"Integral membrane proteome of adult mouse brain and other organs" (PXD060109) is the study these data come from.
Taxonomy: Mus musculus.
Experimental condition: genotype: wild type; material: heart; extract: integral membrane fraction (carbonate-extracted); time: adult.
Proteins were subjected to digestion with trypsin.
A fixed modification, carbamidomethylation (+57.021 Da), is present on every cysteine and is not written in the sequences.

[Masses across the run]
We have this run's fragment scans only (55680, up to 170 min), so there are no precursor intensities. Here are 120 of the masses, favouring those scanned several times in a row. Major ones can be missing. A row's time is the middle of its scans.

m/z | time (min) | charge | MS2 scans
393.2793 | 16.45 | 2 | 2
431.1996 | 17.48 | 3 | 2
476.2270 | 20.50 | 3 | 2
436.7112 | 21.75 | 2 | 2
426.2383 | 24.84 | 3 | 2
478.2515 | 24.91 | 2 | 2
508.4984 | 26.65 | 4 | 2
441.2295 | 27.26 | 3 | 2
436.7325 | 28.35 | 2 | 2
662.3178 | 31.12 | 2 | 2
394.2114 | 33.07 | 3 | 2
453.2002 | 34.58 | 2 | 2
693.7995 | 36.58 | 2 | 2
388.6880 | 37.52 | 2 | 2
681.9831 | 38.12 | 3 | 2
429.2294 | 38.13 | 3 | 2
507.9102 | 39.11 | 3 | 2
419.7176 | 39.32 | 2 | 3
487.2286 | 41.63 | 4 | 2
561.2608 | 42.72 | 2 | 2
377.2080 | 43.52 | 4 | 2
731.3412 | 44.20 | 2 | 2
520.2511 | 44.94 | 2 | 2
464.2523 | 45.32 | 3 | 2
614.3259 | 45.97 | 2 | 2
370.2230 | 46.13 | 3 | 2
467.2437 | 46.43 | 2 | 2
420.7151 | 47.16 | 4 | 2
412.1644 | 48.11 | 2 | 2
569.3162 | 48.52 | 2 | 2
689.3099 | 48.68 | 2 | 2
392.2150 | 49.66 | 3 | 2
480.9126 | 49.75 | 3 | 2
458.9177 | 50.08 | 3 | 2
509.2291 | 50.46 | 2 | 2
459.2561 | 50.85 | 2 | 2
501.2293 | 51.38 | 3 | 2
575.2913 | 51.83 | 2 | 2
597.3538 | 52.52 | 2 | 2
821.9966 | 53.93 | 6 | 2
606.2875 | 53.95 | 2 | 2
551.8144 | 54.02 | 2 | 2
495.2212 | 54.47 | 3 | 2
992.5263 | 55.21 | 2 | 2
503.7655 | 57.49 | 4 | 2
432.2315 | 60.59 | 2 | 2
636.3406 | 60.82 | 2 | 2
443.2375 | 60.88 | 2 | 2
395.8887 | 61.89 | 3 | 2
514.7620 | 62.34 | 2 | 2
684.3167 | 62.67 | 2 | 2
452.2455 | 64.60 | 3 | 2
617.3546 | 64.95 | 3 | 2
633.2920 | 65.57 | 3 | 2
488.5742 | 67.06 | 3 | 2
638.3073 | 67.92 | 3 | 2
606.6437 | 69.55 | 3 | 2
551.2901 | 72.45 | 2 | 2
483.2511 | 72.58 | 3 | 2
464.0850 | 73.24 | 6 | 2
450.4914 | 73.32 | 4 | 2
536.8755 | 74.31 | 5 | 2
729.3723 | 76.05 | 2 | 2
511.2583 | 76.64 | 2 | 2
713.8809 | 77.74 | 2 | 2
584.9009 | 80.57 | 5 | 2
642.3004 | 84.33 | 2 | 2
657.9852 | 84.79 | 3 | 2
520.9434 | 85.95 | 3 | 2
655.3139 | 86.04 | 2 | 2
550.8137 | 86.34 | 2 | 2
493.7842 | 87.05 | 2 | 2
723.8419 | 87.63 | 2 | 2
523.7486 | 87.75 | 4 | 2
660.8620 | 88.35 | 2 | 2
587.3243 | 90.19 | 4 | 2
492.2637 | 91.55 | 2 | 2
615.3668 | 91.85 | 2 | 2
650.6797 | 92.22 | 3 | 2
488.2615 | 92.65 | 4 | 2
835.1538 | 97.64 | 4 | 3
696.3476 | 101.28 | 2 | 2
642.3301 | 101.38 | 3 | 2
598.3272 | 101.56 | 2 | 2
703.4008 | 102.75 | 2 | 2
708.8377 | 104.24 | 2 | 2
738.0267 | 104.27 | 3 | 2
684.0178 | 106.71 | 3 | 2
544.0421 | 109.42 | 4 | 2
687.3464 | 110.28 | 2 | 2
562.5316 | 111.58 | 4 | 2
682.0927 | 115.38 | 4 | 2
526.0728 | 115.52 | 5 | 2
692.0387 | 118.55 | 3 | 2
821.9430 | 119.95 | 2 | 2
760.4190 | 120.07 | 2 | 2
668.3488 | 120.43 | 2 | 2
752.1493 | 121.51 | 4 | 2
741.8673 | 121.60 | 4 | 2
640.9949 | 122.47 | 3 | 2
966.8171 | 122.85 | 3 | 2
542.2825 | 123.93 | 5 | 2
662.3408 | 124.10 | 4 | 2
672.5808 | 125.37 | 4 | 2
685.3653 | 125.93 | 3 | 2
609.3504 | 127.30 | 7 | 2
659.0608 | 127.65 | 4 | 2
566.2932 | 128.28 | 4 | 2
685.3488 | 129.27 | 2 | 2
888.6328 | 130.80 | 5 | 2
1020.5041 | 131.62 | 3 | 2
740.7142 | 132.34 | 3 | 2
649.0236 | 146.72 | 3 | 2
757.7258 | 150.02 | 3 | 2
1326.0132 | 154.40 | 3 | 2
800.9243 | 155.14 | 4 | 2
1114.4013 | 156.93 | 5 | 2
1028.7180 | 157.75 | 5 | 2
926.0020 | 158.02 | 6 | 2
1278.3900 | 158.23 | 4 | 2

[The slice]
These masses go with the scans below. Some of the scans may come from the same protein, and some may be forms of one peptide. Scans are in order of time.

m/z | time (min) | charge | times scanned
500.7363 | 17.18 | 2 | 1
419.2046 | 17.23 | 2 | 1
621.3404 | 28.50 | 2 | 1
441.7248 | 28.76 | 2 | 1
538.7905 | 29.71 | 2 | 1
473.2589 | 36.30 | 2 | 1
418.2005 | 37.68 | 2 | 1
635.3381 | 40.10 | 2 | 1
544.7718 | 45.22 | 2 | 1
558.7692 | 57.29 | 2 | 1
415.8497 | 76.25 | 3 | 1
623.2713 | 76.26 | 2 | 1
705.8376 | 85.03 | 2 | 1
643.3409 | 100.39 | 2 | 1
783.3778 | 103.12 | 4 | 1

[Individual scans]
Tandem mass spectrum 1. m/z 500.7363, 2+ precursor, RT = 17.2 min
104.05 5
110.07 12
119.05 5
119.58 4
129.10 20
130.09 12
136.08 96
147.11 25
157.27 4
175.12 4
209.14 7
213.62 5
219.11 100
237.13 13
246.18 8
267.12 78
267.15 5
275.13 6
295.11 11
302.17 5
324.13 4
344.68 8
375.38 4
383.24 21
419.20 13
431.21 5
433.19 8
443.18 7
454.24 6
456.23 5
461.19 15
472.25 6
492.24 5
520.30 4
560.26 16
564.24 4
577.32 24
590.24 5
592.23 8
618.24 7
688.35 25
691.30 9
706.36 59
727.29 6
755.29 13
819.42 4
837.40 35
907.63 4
Candidates:
- YMEGHHVK: 99%
From: Mitochondrial import inner membrane translocase subunit TIM50 (Timm50, Q9D880)
Assignments:
y(1): 147.11
y(2): 246.18
y(3): 383.24
y(4): 520.30
y(5): 577.32
y(6): 706.36
y(7): 837.40
y(7) 2+: 419.20
b(2): 295.11
b(5): 618.24
b(6): 755.29
y(1)-H2O: 129.10
y(1)-NH3: 130.09
y(6)-H2O: 688.35
y(6)-H2O 2+: 344.68
a(2): 267.12
internal HV-CO: 209.14
internal HV: 237.13
internal HH: 275.13
internal EGH: 324.13
internal GHHV: 431.21
internal EGHH: 461.19
immonium M: 104.05
immonium H: 110.07
immonium Y: 136.08

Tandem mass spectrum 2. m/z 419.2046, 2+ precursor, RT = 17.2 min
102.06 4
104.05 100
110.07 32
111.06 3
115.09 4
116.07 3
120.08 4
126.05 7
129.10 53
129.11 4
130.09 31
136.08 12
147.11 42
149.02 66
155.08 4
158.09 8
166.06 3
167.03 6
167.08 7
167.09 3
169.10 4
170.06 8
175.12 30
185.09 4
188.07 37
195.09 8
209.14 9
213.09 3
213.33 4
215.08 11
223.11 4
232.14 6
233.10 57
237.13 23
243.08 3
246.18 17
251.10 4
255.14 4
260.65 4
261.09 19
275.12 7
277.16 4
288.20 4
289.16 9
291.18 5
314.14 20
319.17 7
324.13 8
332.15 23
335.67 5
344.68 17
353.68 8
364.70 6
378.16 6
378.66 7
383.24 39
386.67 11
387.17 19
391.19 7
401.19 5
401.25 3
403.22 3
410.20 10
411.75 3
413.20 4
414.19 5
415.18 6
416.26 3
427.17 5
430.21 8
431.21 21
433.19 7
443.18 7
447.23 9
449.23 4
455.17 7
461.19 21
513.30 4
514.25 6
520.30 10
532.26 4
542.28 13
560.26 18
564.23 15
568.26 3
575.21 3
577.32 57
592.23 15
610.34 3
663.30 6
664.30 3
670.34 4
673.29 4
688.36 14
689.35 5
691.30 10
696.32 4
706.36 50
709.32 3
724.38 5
Compared with scan 1, the neutral mass is about 163.06 Da lighter. Recurring here: that scan's y(1), y(2), y(3), y(4), y(5) and y(6). Moved by the same mass: that scan's b(5) to 455.17 (b(4) here), b(6) to 592.23 (b(5) here).
Candidates:
- MEGHHVK: 99%
From: Mitochondrial import inner membrane translocase subunit TIM50 (Timm50, Q9D880)
Assignments:
y(1): 147.11
y(2): 246.18
y(3): 383.24
y(4): 520.30
y(4) 2+: 260.65
y(5): 577.32
y(5) 2+: 289.16
y(6): 706.36
y(6) 2+: 353.68
b(2): 261.09
b(4): 455.17
b(5): 592.23
b(6): 691.30
y(1)-H2O: 129.10
y(1)-NH3: 130.09
y(6)-H2O: 688.36
y(6)-H2O 2+: 344.68
b(2)-H2O: 243.08
b(6)-H2O: 673.29
a(2): 233.10
a(4): 427.17
a(5): 564.23
a(6): 663.30
precursor-H2O 2+: 410.20
internal GH-CO: 167.09
internal GH: 195.09
internal HV-CO: 209.14
internal HV: 237.13
internal HH: 275.12
internal EGH: 324.13
internal GHH: 332.15
internal GHHV: 431.21
internal EGHH: 461.19
immonium E: 102.06
immonium M: 104.05
immonium H: 110.07

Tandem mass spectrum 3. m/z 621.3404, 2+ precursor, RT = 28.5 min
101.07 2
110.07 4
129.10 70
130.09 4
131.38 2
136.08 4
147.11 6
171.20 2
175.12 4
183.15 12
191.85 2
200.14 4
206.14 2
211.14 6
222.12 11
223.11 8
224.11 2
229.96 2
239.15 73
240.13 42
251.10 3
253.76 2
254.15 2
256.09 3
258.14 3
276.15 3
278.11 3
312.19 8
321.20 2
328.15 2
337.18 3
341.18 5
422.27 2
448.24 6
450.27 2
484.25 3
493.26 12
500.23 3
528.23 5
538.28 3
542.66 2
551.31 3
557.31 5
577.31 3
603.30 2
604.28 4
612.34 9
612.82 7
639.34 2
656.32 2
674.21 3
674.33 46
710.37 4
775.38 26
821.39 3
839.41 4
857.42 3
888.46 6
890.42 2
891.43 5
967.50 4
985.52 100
Candidates:
- QKPITPETAEK: 99%
From: Cell division control protein 42 homolog (Cdc42, P60766)
Assignments:
y(1): 147.11
y(2): 276.15
y(4): 448.24
y(6): 674.33
y(7): 775.38
y(8): 888.46
y(9): 985.52
y(9) 2+: 493.26
y(10) 2+: 557.31
y(1)-H2O: 129.10
y(1)-NH3: 130.09
y(2)-H2O: 258.14
y(6)-H2O: 656.32
y(9)-H2O: 967.50
y(9)-H2O 2+: 484.25
b(2)-H2O: 239.15
b(2)-NH3: 240.13
b(3)-NH3: 337.18
b(4)-NH3: 450.27
b(5)-NH3: 551.31
a(1): 101.07
precursor-H2O 2+: 612.34
precursor-NH3 2+: 612.82
internal PI-CO: 183.15
internal PI: 211.14
internal PIT: 312.19
internal TPE: 328.15
internal PETAE: 528.23
internal PITPE: 538.28
internal PITPET: 639.34

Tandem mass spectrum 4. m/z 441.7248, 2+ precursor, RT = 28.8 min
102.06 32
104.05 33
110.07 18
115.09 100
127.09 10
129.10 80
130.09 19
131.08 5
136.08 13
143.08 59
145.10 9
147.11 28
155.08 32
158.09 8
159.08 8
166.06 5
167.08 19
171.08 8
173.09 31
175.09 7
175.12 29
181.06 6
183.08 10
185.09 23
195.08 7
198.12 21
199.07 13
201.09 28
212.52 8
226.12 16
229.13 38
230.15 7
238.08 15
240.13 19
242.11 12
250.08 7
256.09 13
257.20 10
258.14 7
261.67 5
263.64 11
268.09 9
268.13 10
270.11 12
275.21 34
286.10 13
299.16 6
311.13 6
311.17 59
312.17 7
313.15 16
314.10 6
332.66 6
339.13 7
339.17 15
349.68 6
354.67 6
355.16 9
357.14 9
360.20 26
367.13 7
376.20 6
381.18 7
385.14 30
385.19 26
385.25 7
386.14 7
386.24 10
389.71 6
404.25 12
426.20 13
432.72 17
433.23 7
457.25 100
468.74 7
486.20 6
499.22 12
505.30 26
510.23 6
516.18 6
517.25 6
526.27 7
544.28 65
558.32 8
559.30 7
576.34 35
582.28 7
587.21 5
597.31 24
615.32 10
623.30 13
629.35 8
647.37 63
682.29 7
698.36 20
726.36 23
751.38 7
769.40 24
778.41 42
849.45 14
Candidates:
- (ac)-AAPGNSAPR: 90%
From: SCAN domain-containing protein 1 (Gm35953, A0ABA7IXG3)
Assignments:
y(1): 175.12
y(5): 544.28
y(7): 698.36
y(7) 2+: 349.68
y(8): 769.40
b(2): 185.09
b(4): 339.17
y(1)-NH3: 158.09
y(5)-H2O 2+: 263.64
y(8)-H2O: 751.38
y(8)-H2O 2+: 376.20
b(2)-H2O: 167.08
a(4): 311.17
precursor-H2O 2+: 432.72

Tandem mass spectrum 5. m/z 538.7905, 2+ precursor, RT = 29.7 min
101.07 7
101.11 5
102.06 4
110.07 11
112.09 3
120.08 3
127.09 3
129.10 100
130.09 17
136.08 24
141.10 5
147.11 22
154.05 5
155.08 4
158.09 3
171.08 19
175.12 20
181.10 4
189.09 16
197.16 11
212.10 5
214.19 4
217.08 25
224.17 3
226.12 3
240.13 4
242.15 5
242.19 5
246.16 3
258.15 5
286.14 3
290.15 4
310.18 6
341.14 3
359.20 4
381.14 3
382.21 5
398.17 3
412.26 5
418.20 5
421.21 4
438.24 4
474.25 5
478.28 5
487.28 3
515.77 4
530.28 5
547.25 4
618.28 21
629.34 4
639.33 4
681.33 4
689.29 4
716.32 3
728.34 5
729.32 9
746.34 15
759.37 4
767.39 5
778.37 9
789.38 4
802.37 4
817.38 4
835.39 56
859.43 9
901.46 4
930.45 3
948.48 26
Candidates:
- KLGPNEQYK: 99%
From: Cytochrome c oxidase subunit NDUFA4 (Ndufa4, Q62425)
Assignments:
y(1): 147.11
y(2): 310.18
y(3): 438.24
y(5): 681.33
y(6): 778.37
y(7): 835.39
y(7) 2+: 418.20
y(8): 948.48
b(2): 242.19
b(7): 767.39
b(8): 930.45
y(1)-H2O: 129.10
y(1)-NH3: 130.09
y(3)-NH3: 421.21
y(7)-H2O: 817.38
b(2)-H2O: 224.17
a(1): 101.11
a(2): 214.19
precursor-NH3 2+: 530.28
internal PNE: 341.14
internal GPNE: 398.17
immonium Q: 101.07
immonium E: 102.06
immonium Y: 136.08

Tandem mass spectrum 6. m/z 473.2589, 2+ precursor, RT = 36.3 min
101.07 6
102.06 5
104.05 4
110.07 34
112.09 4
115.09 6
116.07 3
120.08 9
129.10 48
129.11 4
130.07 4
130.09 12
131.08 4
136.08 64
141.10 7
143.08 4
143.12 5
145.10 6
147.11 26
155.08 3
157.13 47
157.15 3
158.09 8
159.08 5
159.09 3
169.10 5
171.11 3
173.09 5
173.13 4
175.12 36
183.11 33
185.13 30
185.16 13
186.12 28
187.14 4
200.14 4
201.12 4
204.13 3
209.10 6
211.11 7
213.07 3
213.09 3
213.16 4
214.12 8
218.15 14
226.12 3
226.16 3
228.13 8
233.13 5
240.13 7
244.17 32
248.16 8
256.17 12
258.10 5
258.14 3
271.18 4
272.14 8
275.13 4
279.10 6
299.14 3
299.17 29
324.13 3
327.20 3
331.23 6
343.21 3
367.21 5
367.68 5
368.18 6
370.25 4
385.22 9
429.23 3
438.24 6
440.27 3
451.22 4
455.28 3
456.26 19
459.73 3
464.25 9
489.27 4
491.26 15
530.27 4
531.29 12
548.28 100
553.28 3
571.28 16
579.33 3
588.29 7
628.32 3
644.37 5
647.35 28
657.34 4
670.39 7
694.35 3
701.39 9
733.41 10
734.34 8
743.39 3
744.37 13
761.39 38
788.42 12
Candidates:
- ALNVGGTSAR: 99%
From: Fibronectin type III and SPRY domain-containing protein 2 (Fsd2, Q8BZ52)
Assignments:
y(1): 175.12
y(5): 491.26
y(6): 548.28
y(7): 647.35
y(8): 761.39
b(2): 185.13
b(3): 299.17
y(1)-NH3: 158.09
y(6)-H2O: 530.27
y(8)-NH3: 744.37
y(9)-NH3 2+: 429.23
a(2): 157.13
a(3): 271.18
precursor-H2O 2+: 464.25
internal VGG: 214.12
internal LNV: 327.20
immonium R-NH3: 112.09
immonium R: 129.11

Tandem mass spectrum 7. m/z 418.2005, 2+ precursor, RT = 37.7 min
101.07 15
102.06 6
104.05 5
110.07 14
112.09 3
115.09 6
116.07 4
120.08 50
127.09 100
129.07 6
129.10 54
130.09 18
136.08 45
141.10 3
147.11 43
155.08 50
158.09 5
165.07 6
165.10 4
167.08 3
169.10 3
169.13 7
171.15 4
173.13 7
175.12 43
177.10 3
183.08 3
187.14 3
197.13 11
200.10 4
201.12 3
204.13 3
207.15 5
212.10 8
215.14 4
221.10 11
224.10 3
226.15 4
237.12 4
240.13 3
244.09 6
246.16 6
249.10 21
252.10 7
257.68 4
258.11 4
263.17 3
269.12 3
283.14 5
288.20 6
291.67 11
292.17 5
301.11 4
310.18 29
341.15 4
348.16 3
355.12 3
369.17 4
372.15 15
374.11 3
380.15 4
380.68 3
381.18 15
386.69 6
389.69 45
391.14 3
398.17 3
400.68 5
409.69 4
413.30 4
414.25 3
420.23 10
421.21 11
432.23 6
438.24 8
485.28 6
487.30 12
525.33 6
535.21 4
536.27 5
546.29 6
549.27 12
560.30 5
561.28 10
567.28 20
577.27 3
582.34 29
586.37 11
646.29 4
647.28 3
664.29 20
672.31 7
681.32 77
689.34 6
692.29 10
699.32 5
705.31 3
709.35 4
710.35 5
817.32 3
Compared with scan 5, this peptide measures about 241.18 Da lighter. The peaks in common include scan 5's y(1), y(2), y(3) and y(5).
Candidates:
- GPNEQYK: 99%
From: Cytochrome c oxidase subunit NDUFA4 (Ndufa4, Q62425)
Assignments:
y(1): 147.11
y(2): 310.18
y(3): 438.24
y(4): 567.28
y(5): 681.32
y(6) 2+: 389.69
b(2): 155.08
b(3): 269.12
b(4): 398.17
y(1)-H2O: 129.10
y(1)-NH3: 130.09
y(2)-H2O: 292.17
y(3)-H2O: 420.23
y(3)-NH3: 421.21
y(4)-H2O: 549.27
y(5)-NH3: 664.29
y(6)-H2O 2+: 380.68
y(6)-NH3 2+: 381.18
b(3)-NH3: 252.10
b(4)-H2O: 380.15
a(2): 127.09
precursor-NH3 2+: 409.69
internal PN: 212.10
internal NE: 244.09
internal EQ: 258.11
internal PNE: 341.15
internal NEQ: 372.15
internal NEQY: 535.21
immonium Q: 101.07
immonium E: 102.06
immonium Y: 136.08

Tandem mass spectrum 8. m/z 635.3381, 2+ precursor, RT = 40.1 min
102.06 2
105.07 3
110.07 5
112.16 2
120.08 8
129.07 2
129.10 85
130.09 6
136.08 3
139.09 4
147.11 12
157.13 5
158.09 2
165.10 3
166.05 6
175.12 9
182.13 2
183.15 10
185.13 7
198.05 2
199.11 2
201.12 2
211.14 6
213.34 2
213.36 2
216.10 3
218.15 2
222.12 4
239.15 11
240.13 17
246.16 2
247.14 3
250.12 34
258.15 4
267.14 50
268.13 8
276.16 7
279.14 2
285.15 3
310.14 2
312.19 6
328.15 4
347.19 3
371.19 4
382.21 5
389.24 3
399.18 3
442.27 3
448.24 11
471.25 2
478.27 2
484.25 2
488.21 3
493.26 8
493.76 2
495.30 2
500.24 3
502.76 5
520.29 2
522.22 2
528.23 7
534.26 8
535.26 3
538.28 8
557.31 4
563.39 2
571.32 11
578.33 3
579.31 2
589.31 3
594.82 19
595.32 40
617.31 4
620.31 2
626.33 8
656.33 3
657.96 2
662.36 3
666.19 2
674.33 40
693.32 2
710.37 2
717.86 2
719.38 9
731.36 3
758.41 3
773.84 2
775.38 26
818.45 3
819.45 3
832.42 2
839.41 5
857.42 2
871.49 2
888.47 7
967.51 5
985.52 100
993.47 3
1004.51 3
Against scan 3, this peptide measures about 28.00 Da heavier. Shared peaks include that scan's y(2), y(4), y(6), y(7), y(8), y(9), y(9) 2+ and y(10) 2+.
Candidates:
- (fo)-QKPITPETAEK: 65%
- QK(fo)PITPETAEK: 20%
The fragments leave the site open.
From: Cell division control protein 42 homolog (Cdc42, P60766)
Assignments under the best match:
y(1): 147.11
y(2): 276.16
y(3): 347.19
y(4): 448.24
y(6): 674.33
y(7): 775.38
y(8): 888.47
y(9): 985.52
y(9) 2+: 493.26
y(10) 2+: 557.31
b(2): 285.15
b(3): 382.21
b(4): 495.30
y(1)-H2O: 129.10
y(1)-NH3: 130.09
y(2)-H2O: 258.15
y(6)-H2O: 656.33
y(9)-H2O: 967.51
y(9)-H2O 2+: 484.25
b(2)-H2O: 267.14
b(2)-NH3: 268.13
b(4)-NH3: 478.27
b(5)-H2O: 578.33
b(5)-NH3: 579.31
a(1): 129.07
precursor-H2O 2+: 626.33
internal PI-CO: 183.15
internal TP: 199.11
internal PI: 211.14
internal TPE-H2O: 310.14
internal PIT: 312.19
internal TPE: 328.15
internal PETA: 399.18
internal PETAE: 528.23
immonium E: 102.06

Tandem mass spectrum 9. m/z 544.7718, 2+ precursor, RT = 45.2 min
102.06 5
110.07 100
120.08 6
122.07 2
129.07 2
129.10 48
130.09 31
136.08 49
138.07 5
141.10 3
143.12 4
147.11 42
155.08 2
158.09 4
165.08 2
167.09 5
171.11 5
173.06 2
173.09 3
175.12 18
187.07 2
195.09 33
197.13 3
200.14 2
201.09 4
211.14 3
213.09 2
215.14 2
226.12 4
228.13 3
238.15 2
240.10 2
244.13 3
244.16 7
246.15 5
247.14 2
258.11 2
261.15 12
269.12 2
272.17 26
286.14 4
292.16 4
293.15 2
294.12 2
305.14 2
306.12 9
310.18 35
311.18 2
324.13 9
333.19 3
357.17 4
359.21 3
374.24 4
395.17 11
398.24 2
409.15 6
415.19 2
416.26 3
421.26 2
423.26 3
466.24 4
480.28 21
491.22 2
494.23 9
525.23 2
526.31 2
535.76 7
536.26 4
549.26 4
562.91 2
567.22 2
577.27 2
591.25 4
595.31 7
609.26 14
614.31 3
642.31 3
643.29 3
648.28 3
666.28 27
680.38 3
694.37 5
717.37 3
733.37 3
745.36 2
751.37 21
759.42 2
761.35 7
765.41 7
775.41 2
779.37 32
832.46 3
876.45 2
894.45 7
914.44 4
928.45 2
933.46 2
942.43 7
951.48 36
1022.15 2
Candidates:
- HGEAVDGLYK: 99%
From: Dihydroorotate dehydrogenase (quinone), mitochondrial (Dhodh, O35435)
Assignments:
y(1): 147.11
y(2): 310.18
y(3): 423.26
y(4): 480.28
y(5): 595.31
y(6): 694.37
y(7): 765.41
y(8): 894.45
y(9): 951.48
b(2): 195.09
b(3): 324.13
b(4): 395.17
b(5): 494.23
b(6): 609.26
b(6) 2+: 305.14
b(7): 666.28
b(8): 779.37
b(9): 942.43
y(1)-H2O: 129.10
y(1)-NH3: 130.09
y(2)-H2O: 292.16
y(2)-NH3: 293.15
y(8)-H2O: 876.45
y(9)-H2O: 933.46
b(3)-H2O: 306.12
b(6)-H2O: 591.25
b(7)-H2O: 648.28
a(2): 167.09
a(5): 466.24
a(8): 751.37
a(9): 914.44
precursor-H2O 2+: 535.76
precursor-NH3 2+: 536.26
internal AV-CO: 143.12
internal AV: 171.11
internal DG: 173.06
internal EA-CO: 173.09
internal GE: 187.07
internal EA: 201.09
internal GEA-H2O: 240.10
internal GEA: 258.11
internal AVD: 286.14
immonium E: 102.06
immonium H: 110.07
immonium Y: 136.08

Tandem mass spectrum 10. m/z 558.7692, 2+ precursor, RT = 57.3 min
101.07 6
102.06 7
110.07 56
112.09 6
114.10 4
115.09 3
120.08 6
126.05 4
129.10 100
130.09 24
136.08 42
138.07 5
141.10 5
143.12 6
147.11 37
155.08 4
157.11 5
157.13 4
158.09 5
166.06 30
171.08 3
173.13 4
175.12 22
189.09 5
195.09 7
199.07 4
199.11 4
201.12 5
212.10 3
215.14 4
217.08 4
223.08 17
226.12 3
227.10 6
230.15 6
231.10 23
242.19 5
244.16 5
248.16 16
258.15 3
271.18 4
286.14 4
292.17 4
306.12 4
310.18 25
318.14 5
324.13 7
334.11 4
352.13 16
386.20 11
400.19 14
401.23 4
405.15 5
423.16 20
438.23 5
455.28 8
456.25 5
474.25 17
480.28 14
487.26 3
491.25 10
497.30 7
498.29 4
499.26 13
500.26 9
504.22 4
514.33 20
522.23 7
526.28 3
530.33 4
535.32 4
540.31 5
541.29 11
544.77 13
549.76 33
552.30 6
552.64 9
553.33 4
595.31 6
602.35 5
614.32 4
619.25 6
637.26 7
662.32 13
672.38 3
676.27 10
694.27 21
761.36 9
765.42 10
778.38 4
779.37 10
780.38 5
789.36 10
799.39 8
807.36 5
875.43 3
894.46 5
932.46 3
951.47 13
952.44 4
Compared with scan 9, the neutral mass is about 27.99 Da heavier. Shared peaks include scan 9's y(1), y(2), y(4), y(5), y(7), y(8) and y(9). Moved by the same mass: that scan's b(2) to 223.08, b(3) to 352.13, b(4) to 423.16, b(5) to 522.23, b(6) to 637.26.
Candidates:
- (fo)-HGEAVDGLYK: 85%
From: Dihydroorotate dehydrogenase (quinone), mitochondrial (Dhodh, O35435)
Assignments:
y(1): 147.11
y(2): 310.18
y(4): 480.28
y(5): 595.31
y(7): 765.42
y(8): 894.46
y(9): 951.47
b(1): 166.06
b(2): 223.08
b(3): 352.13
b(4): 423.16
b(5): 522.23
b(6): 637.26
b(8): 807.36
y(1)-H2O: 129.10
y(1)-NH3: 130.09
y(2)-H2O: 292.17
b(3)-H2O: 334.11
b(4)-H2O: 405.15
b(5)-H2O: 504.22
b(6)-H2O: 619.25
b(7)-H2O: 676.27
b(8)-H2O: 789.36
a(1): 138.07
a(2): 195.09
a(3): 324.13
a(8): 779.37
precursor-H2O 2+: 549.76
internal AVD: 286.14
immonium E: 102.06
immonium H: 110.07
immonium Y: 136.08

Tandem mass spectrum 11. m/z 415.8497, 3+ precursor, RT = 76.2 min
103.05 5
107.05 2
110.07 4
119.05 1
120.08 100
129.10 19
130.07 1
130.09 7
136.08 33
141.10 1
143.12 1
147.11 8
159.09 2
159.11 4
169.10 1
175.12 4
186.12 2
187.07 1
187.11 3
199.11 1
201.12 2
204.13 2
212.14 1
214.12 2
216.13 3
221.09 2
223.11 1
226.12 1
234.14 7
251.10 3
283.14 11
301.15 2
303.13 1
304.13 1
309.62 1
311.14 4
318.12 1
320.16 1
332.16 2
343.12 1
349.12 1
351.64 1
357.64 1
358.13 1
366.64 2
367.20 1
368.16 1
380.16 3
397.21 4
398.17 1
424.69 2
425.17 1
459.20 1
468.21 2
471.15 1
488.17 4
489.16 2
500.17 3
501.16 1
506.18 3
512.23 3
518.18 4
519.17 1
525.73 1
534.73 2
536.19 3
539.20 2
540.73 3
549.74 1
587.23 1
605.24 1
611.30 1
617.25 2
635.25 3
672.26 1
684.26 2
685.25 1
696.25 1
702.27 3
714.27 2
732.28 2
Candidates: no peptide assigned

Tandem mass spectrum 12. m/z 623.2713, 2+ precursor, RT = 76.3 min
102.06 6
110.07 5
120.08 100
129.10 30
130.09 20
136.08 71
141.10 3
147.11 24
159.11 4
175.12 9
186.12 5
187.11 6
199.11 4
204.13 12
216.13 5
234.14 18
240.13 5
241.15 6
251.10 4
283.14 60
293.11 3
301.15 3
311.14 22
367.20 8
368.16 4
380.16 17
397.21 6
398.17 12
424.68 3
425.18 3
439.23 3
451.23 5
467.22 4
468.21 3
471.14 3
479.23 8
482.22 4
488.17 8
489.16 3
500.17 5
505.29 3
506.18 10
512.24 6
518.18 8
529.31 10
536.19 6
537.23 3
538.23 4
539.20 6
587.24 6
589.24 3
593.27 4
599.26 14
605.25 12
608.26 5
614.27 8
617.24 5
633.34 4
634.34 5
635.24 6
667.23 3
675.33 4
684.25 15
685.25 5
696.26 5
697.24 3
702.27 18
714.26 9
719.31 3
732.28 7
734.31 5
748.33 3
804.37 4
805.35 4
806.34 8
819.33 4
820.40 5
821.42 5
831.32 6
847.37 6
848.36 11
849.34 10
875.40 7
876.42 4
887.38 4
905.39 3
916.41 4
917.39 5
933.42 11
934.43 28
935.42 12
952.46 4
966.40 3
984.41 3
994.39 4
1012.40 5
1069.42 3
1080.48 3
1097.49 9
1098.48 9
Candidates: no confident match

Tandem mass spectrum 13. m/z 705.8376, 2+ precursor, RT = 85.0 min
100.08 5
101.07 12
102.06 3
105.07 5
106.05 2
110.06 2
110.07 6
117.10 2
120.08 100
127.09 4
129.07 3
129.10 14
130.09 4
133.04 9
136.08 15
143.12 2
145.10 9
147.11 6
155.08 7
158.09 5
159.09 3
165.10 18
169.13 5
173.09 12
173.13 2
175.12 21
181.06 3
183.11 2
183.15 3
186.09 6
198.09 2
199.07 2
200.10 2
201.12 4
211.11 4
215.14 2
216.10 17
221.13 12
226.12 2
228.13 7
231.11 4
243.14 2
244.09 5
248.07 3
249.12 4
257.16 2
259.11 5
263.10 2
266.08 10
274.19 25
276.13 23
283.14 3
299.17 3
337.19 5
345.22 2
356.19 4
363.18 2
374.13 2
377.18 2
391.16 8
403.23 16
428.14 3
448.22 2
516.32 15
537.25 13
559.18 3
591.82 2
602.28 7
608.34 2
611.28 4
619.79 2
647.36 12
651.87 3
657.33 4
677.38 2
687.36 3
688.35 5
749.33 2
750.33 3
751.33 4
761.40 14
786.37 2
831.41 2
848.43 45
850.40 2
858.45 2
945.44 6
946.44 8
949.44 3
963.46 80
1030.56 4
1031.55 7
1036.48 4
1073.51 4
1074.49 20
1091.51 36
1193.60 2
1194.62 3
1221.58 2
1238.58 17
Candidates:
- ATFQDSNMLEVR: 99%
From: Dihydroorotate dehydrogenase (quinone), mitochondrial (Dhodh, O35435)
Assignments:
y(1): 175.12
y(2): 274.19
y(3): 403.23
y(4): 516.32
y(5): 647.36
y(6): 761.40
y(7): 848.43
y(8): 963.46
y(9): 1091.51
y(10): 1238.58
y(10) 2+: 619.79
b(2): 173.09
b(4): 448.22
y(1)-NH3: 158.09
y(2)-NH3: 257.16
y(7)-NH3: 831.41
y(8)-H2O: 945.44
y(8)-NH3: 946.44
y(9)-H2O: 1073.51
y(9)-NH3: 1074.49
y(9)-H2O 2+: 537.25
y(10)-NH3 2+: 611.28
b(2)-H2O: 155.08
a(2): 145.10
internal LE-CO: 215.14
internal QD-CO: 216.10
internal TF-CO: 221.13
internal TF-H2O: 231.11
internal LE: 243.14
internal QD: 244.09
internal TF: 249.12
internal FQ: 276.13
internal TFQ: 377.18
internal FQD: 391.16
immonium Q: 101.07
immonium E: 102.06
immonium F: 120.08

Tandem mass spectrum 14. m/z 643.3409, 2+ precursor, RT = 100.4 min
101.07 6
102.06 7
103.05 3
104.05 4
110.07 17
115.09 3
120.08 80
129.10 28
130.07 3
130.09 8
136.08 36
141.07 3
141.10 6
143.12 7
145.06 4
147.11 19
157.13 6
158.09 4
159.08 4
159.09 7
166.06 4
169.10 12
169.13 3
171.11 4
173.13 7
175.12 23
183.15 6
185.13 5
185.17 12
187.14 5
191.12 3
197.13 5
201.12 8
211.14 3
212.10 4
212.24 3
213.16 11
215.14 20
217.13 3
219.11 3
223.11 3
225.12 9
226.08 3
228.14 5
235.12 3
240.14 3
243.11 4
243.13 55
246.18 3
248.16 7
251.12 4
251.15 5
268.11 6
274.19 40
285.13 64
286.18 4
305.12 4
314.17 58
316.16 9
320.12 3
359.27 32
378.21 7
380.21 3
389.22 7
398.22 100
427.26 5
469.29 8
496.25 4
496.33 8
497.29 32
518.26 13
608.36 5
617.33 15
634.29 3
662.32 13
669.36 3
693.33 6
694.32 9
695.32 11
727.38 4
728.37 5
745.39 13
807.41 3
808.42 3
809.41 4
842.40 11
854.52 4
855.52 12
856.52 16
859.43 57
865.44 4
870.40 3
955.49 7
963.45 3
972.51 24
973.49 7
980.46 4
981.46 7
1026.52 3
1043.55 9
Candidates:
- (fo)-TIALNQVEDVR: 70%
- T(fo)IALNQVEDVR: 15%
The fragments leave the site open.
From: Mitochondrial import inner membrane translocase subunit TIM50 (Timm50, Q9D880)
Assignments under the best match:
y(1): 175.12
y(2): 274.19
y(3): 389.22
y(4): 518.26
y(5): 617.33
y(6): 745.39
y(7): 859.43
y(8): 972.51
y(9): 1043.55
b(2): 243.13
b(3): 314.17
b(4): 427.26
b(6): 669.36
y(1)-NH3: 158.09
y(6)-H2O: 727.38
y(6)-NH3: 728.37
y(7)-NH3: 842.40
y(8)-NH3: 955.49
y(9)-NH3: 1026.52
b(2)-H2O: 225.12
a(1): 102.06
a(2): 215.14
a(3): 286.18
immonium Q: 101.07

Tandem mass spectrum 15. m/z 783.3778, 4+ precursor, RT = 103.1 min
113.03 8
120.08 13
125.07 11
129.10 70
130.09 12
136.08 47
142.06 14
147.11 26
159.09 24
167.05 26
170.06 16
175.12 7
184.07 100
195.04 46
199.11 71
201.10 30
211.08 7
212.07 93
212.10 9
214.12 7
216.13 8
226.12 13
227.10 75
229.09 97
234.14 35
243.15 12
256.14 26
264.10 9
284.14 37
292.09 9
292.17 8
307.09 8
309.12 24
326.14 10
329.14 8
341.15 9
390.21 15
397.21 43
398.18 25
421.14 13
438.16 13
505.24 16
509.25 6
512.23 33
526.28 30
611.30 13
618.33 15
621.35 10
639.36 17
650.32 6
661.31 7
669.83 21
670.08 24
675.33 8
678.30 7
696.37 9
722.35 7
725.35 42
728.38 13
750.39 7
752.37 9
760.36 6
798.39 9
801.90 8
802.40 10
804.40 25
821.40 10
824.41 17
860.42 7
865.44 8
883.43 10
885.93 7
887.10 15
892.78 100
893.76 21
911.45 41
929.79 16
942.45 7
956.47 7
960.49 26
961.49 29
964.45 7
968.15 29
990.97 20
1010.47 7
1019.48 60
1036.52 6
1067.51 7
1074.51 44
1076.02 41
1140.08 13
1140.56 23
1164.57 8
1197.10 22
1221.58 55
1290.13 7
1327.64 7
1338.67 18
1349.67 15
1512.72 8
Candidates:
- NNPEPWNKLGPNEQYKFYSVNVDYSK: 99%
From: Cytochrome c oxidase subunit NDUFA4 (Ndufa4, Q62425)
Assignments:
y(1): 147.11
y(2): 234.14
y(3): 397.21
y(3) 2+: 199.11
y(4): 512.23
y(5): 611.30
y(6): 725.35
y(7): 824.41
y(8): 911.45
y(9): 1074.51
y(10): 1221.58
y(11): 1349.67
y(11) 2+: 675.33
y(12): 1512.72
y(15) 2+: 942.45
y(16) 2+: 990.97
y(17) 2+: 1019.48
y(18) 2+: 1076.02
y(19) 2+: 1140.08
y(20) 2+: 1197.10
y(20) 3+: 798.39
y(21) 2+: 1290.13
y(21) 3+: 860.42
y(22) 2+: 1338.67
y(22) 3+: 892.78
y(24) 3+: 968.15
b(2): 229.09
b(3): 326.14
y(1)-H2O: 129.10
y(1)-NH3: 130.09
y(2)-H2O: 216.13
y(17)-H2O 2+: 1010.47
y(18)-NH3 2+: 1067.51
b(2)-H2O: 211.08
b(2)-NH3: 212.07
b(3)-NH3: 309.12
b(4)-NH3: 438.16
a(2): 201.10
internal NP: 212.10
internal VN: 214.12
internal PE: 227.10
internal NK: 243.15
internal PW-CO: 256.14
internal PW: 284.14
internal YK: 292.17
internal NVD: 329.14
internal NPE: 341.15
internal PWNK: 526.28
internal PWNKL: 639.36
internal PNEQYK: 760.36
immonium F: 120.08
immonium Y: 136.08
immonium W: 159.09

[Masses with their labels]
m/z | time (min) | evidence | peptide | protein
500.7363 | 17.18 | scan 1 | YMEGHHVK | Timm50
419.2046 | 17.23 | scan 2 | MEGHHVK | Timm50
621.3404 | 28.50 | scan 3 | QKPITPETAEK | Cdc42
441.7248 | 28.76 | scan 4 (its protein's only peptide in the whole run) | (ac)-AAPGNSAPR | SCAN domain-containing protein 1 (A0ABA7IXG3) (rests on one peptide)
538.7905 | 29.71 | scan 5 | KLGPNEQYK | Ndufa4
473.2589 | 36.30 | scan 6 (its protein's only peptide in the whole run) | ALNVGGTSAR | Fsd2 (rests on one peptide)
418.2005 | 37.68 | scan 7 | GPNEQYK | Ndufa4
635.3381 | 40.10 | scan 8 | (fo)-QKPITPETAEK (site uncertain) | Cdc42
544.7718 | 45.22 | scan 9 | HGEAVDGLYK | Dhodh
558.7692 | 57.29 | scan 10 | (fo)-HGEAVDGLYK | Dhodh
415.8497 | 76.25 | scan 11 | no label | -
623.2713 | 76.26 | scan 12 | no label | -
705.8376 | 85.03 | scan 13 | ATFQDSNMLEVR | Dhodh
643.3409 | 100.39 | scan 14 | (fo)-TIALNQVEDVR (site uncertain) | Timm50
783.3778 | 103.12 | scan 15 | NNPEPWNKLGPNEQYKFYSVNVDYSK | Ndufa4

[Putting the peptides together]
- Scans 1, 2 and 14: 3 peptides of Mitochondrial import inner membrane translocase subunit TIM50 (Timm50, Q9D880). These scans cover residues 225-232 and 285-295 of its 353 residues.
- Scans 5, 7 and 15: 3 peptides of Cytochrome c oxidase subunit NDUFA4 (Ndufa4, Q62425). These scans cover residues 49-74 of its 82 residues.
- Scans 9, 10 and 13: 2 peptides of Dihydroorotate dehydrogenase (quinone), mitochondrial (Dhodh, O35435). These scans cover residues 70-81 and 100-109 of its 395 residues.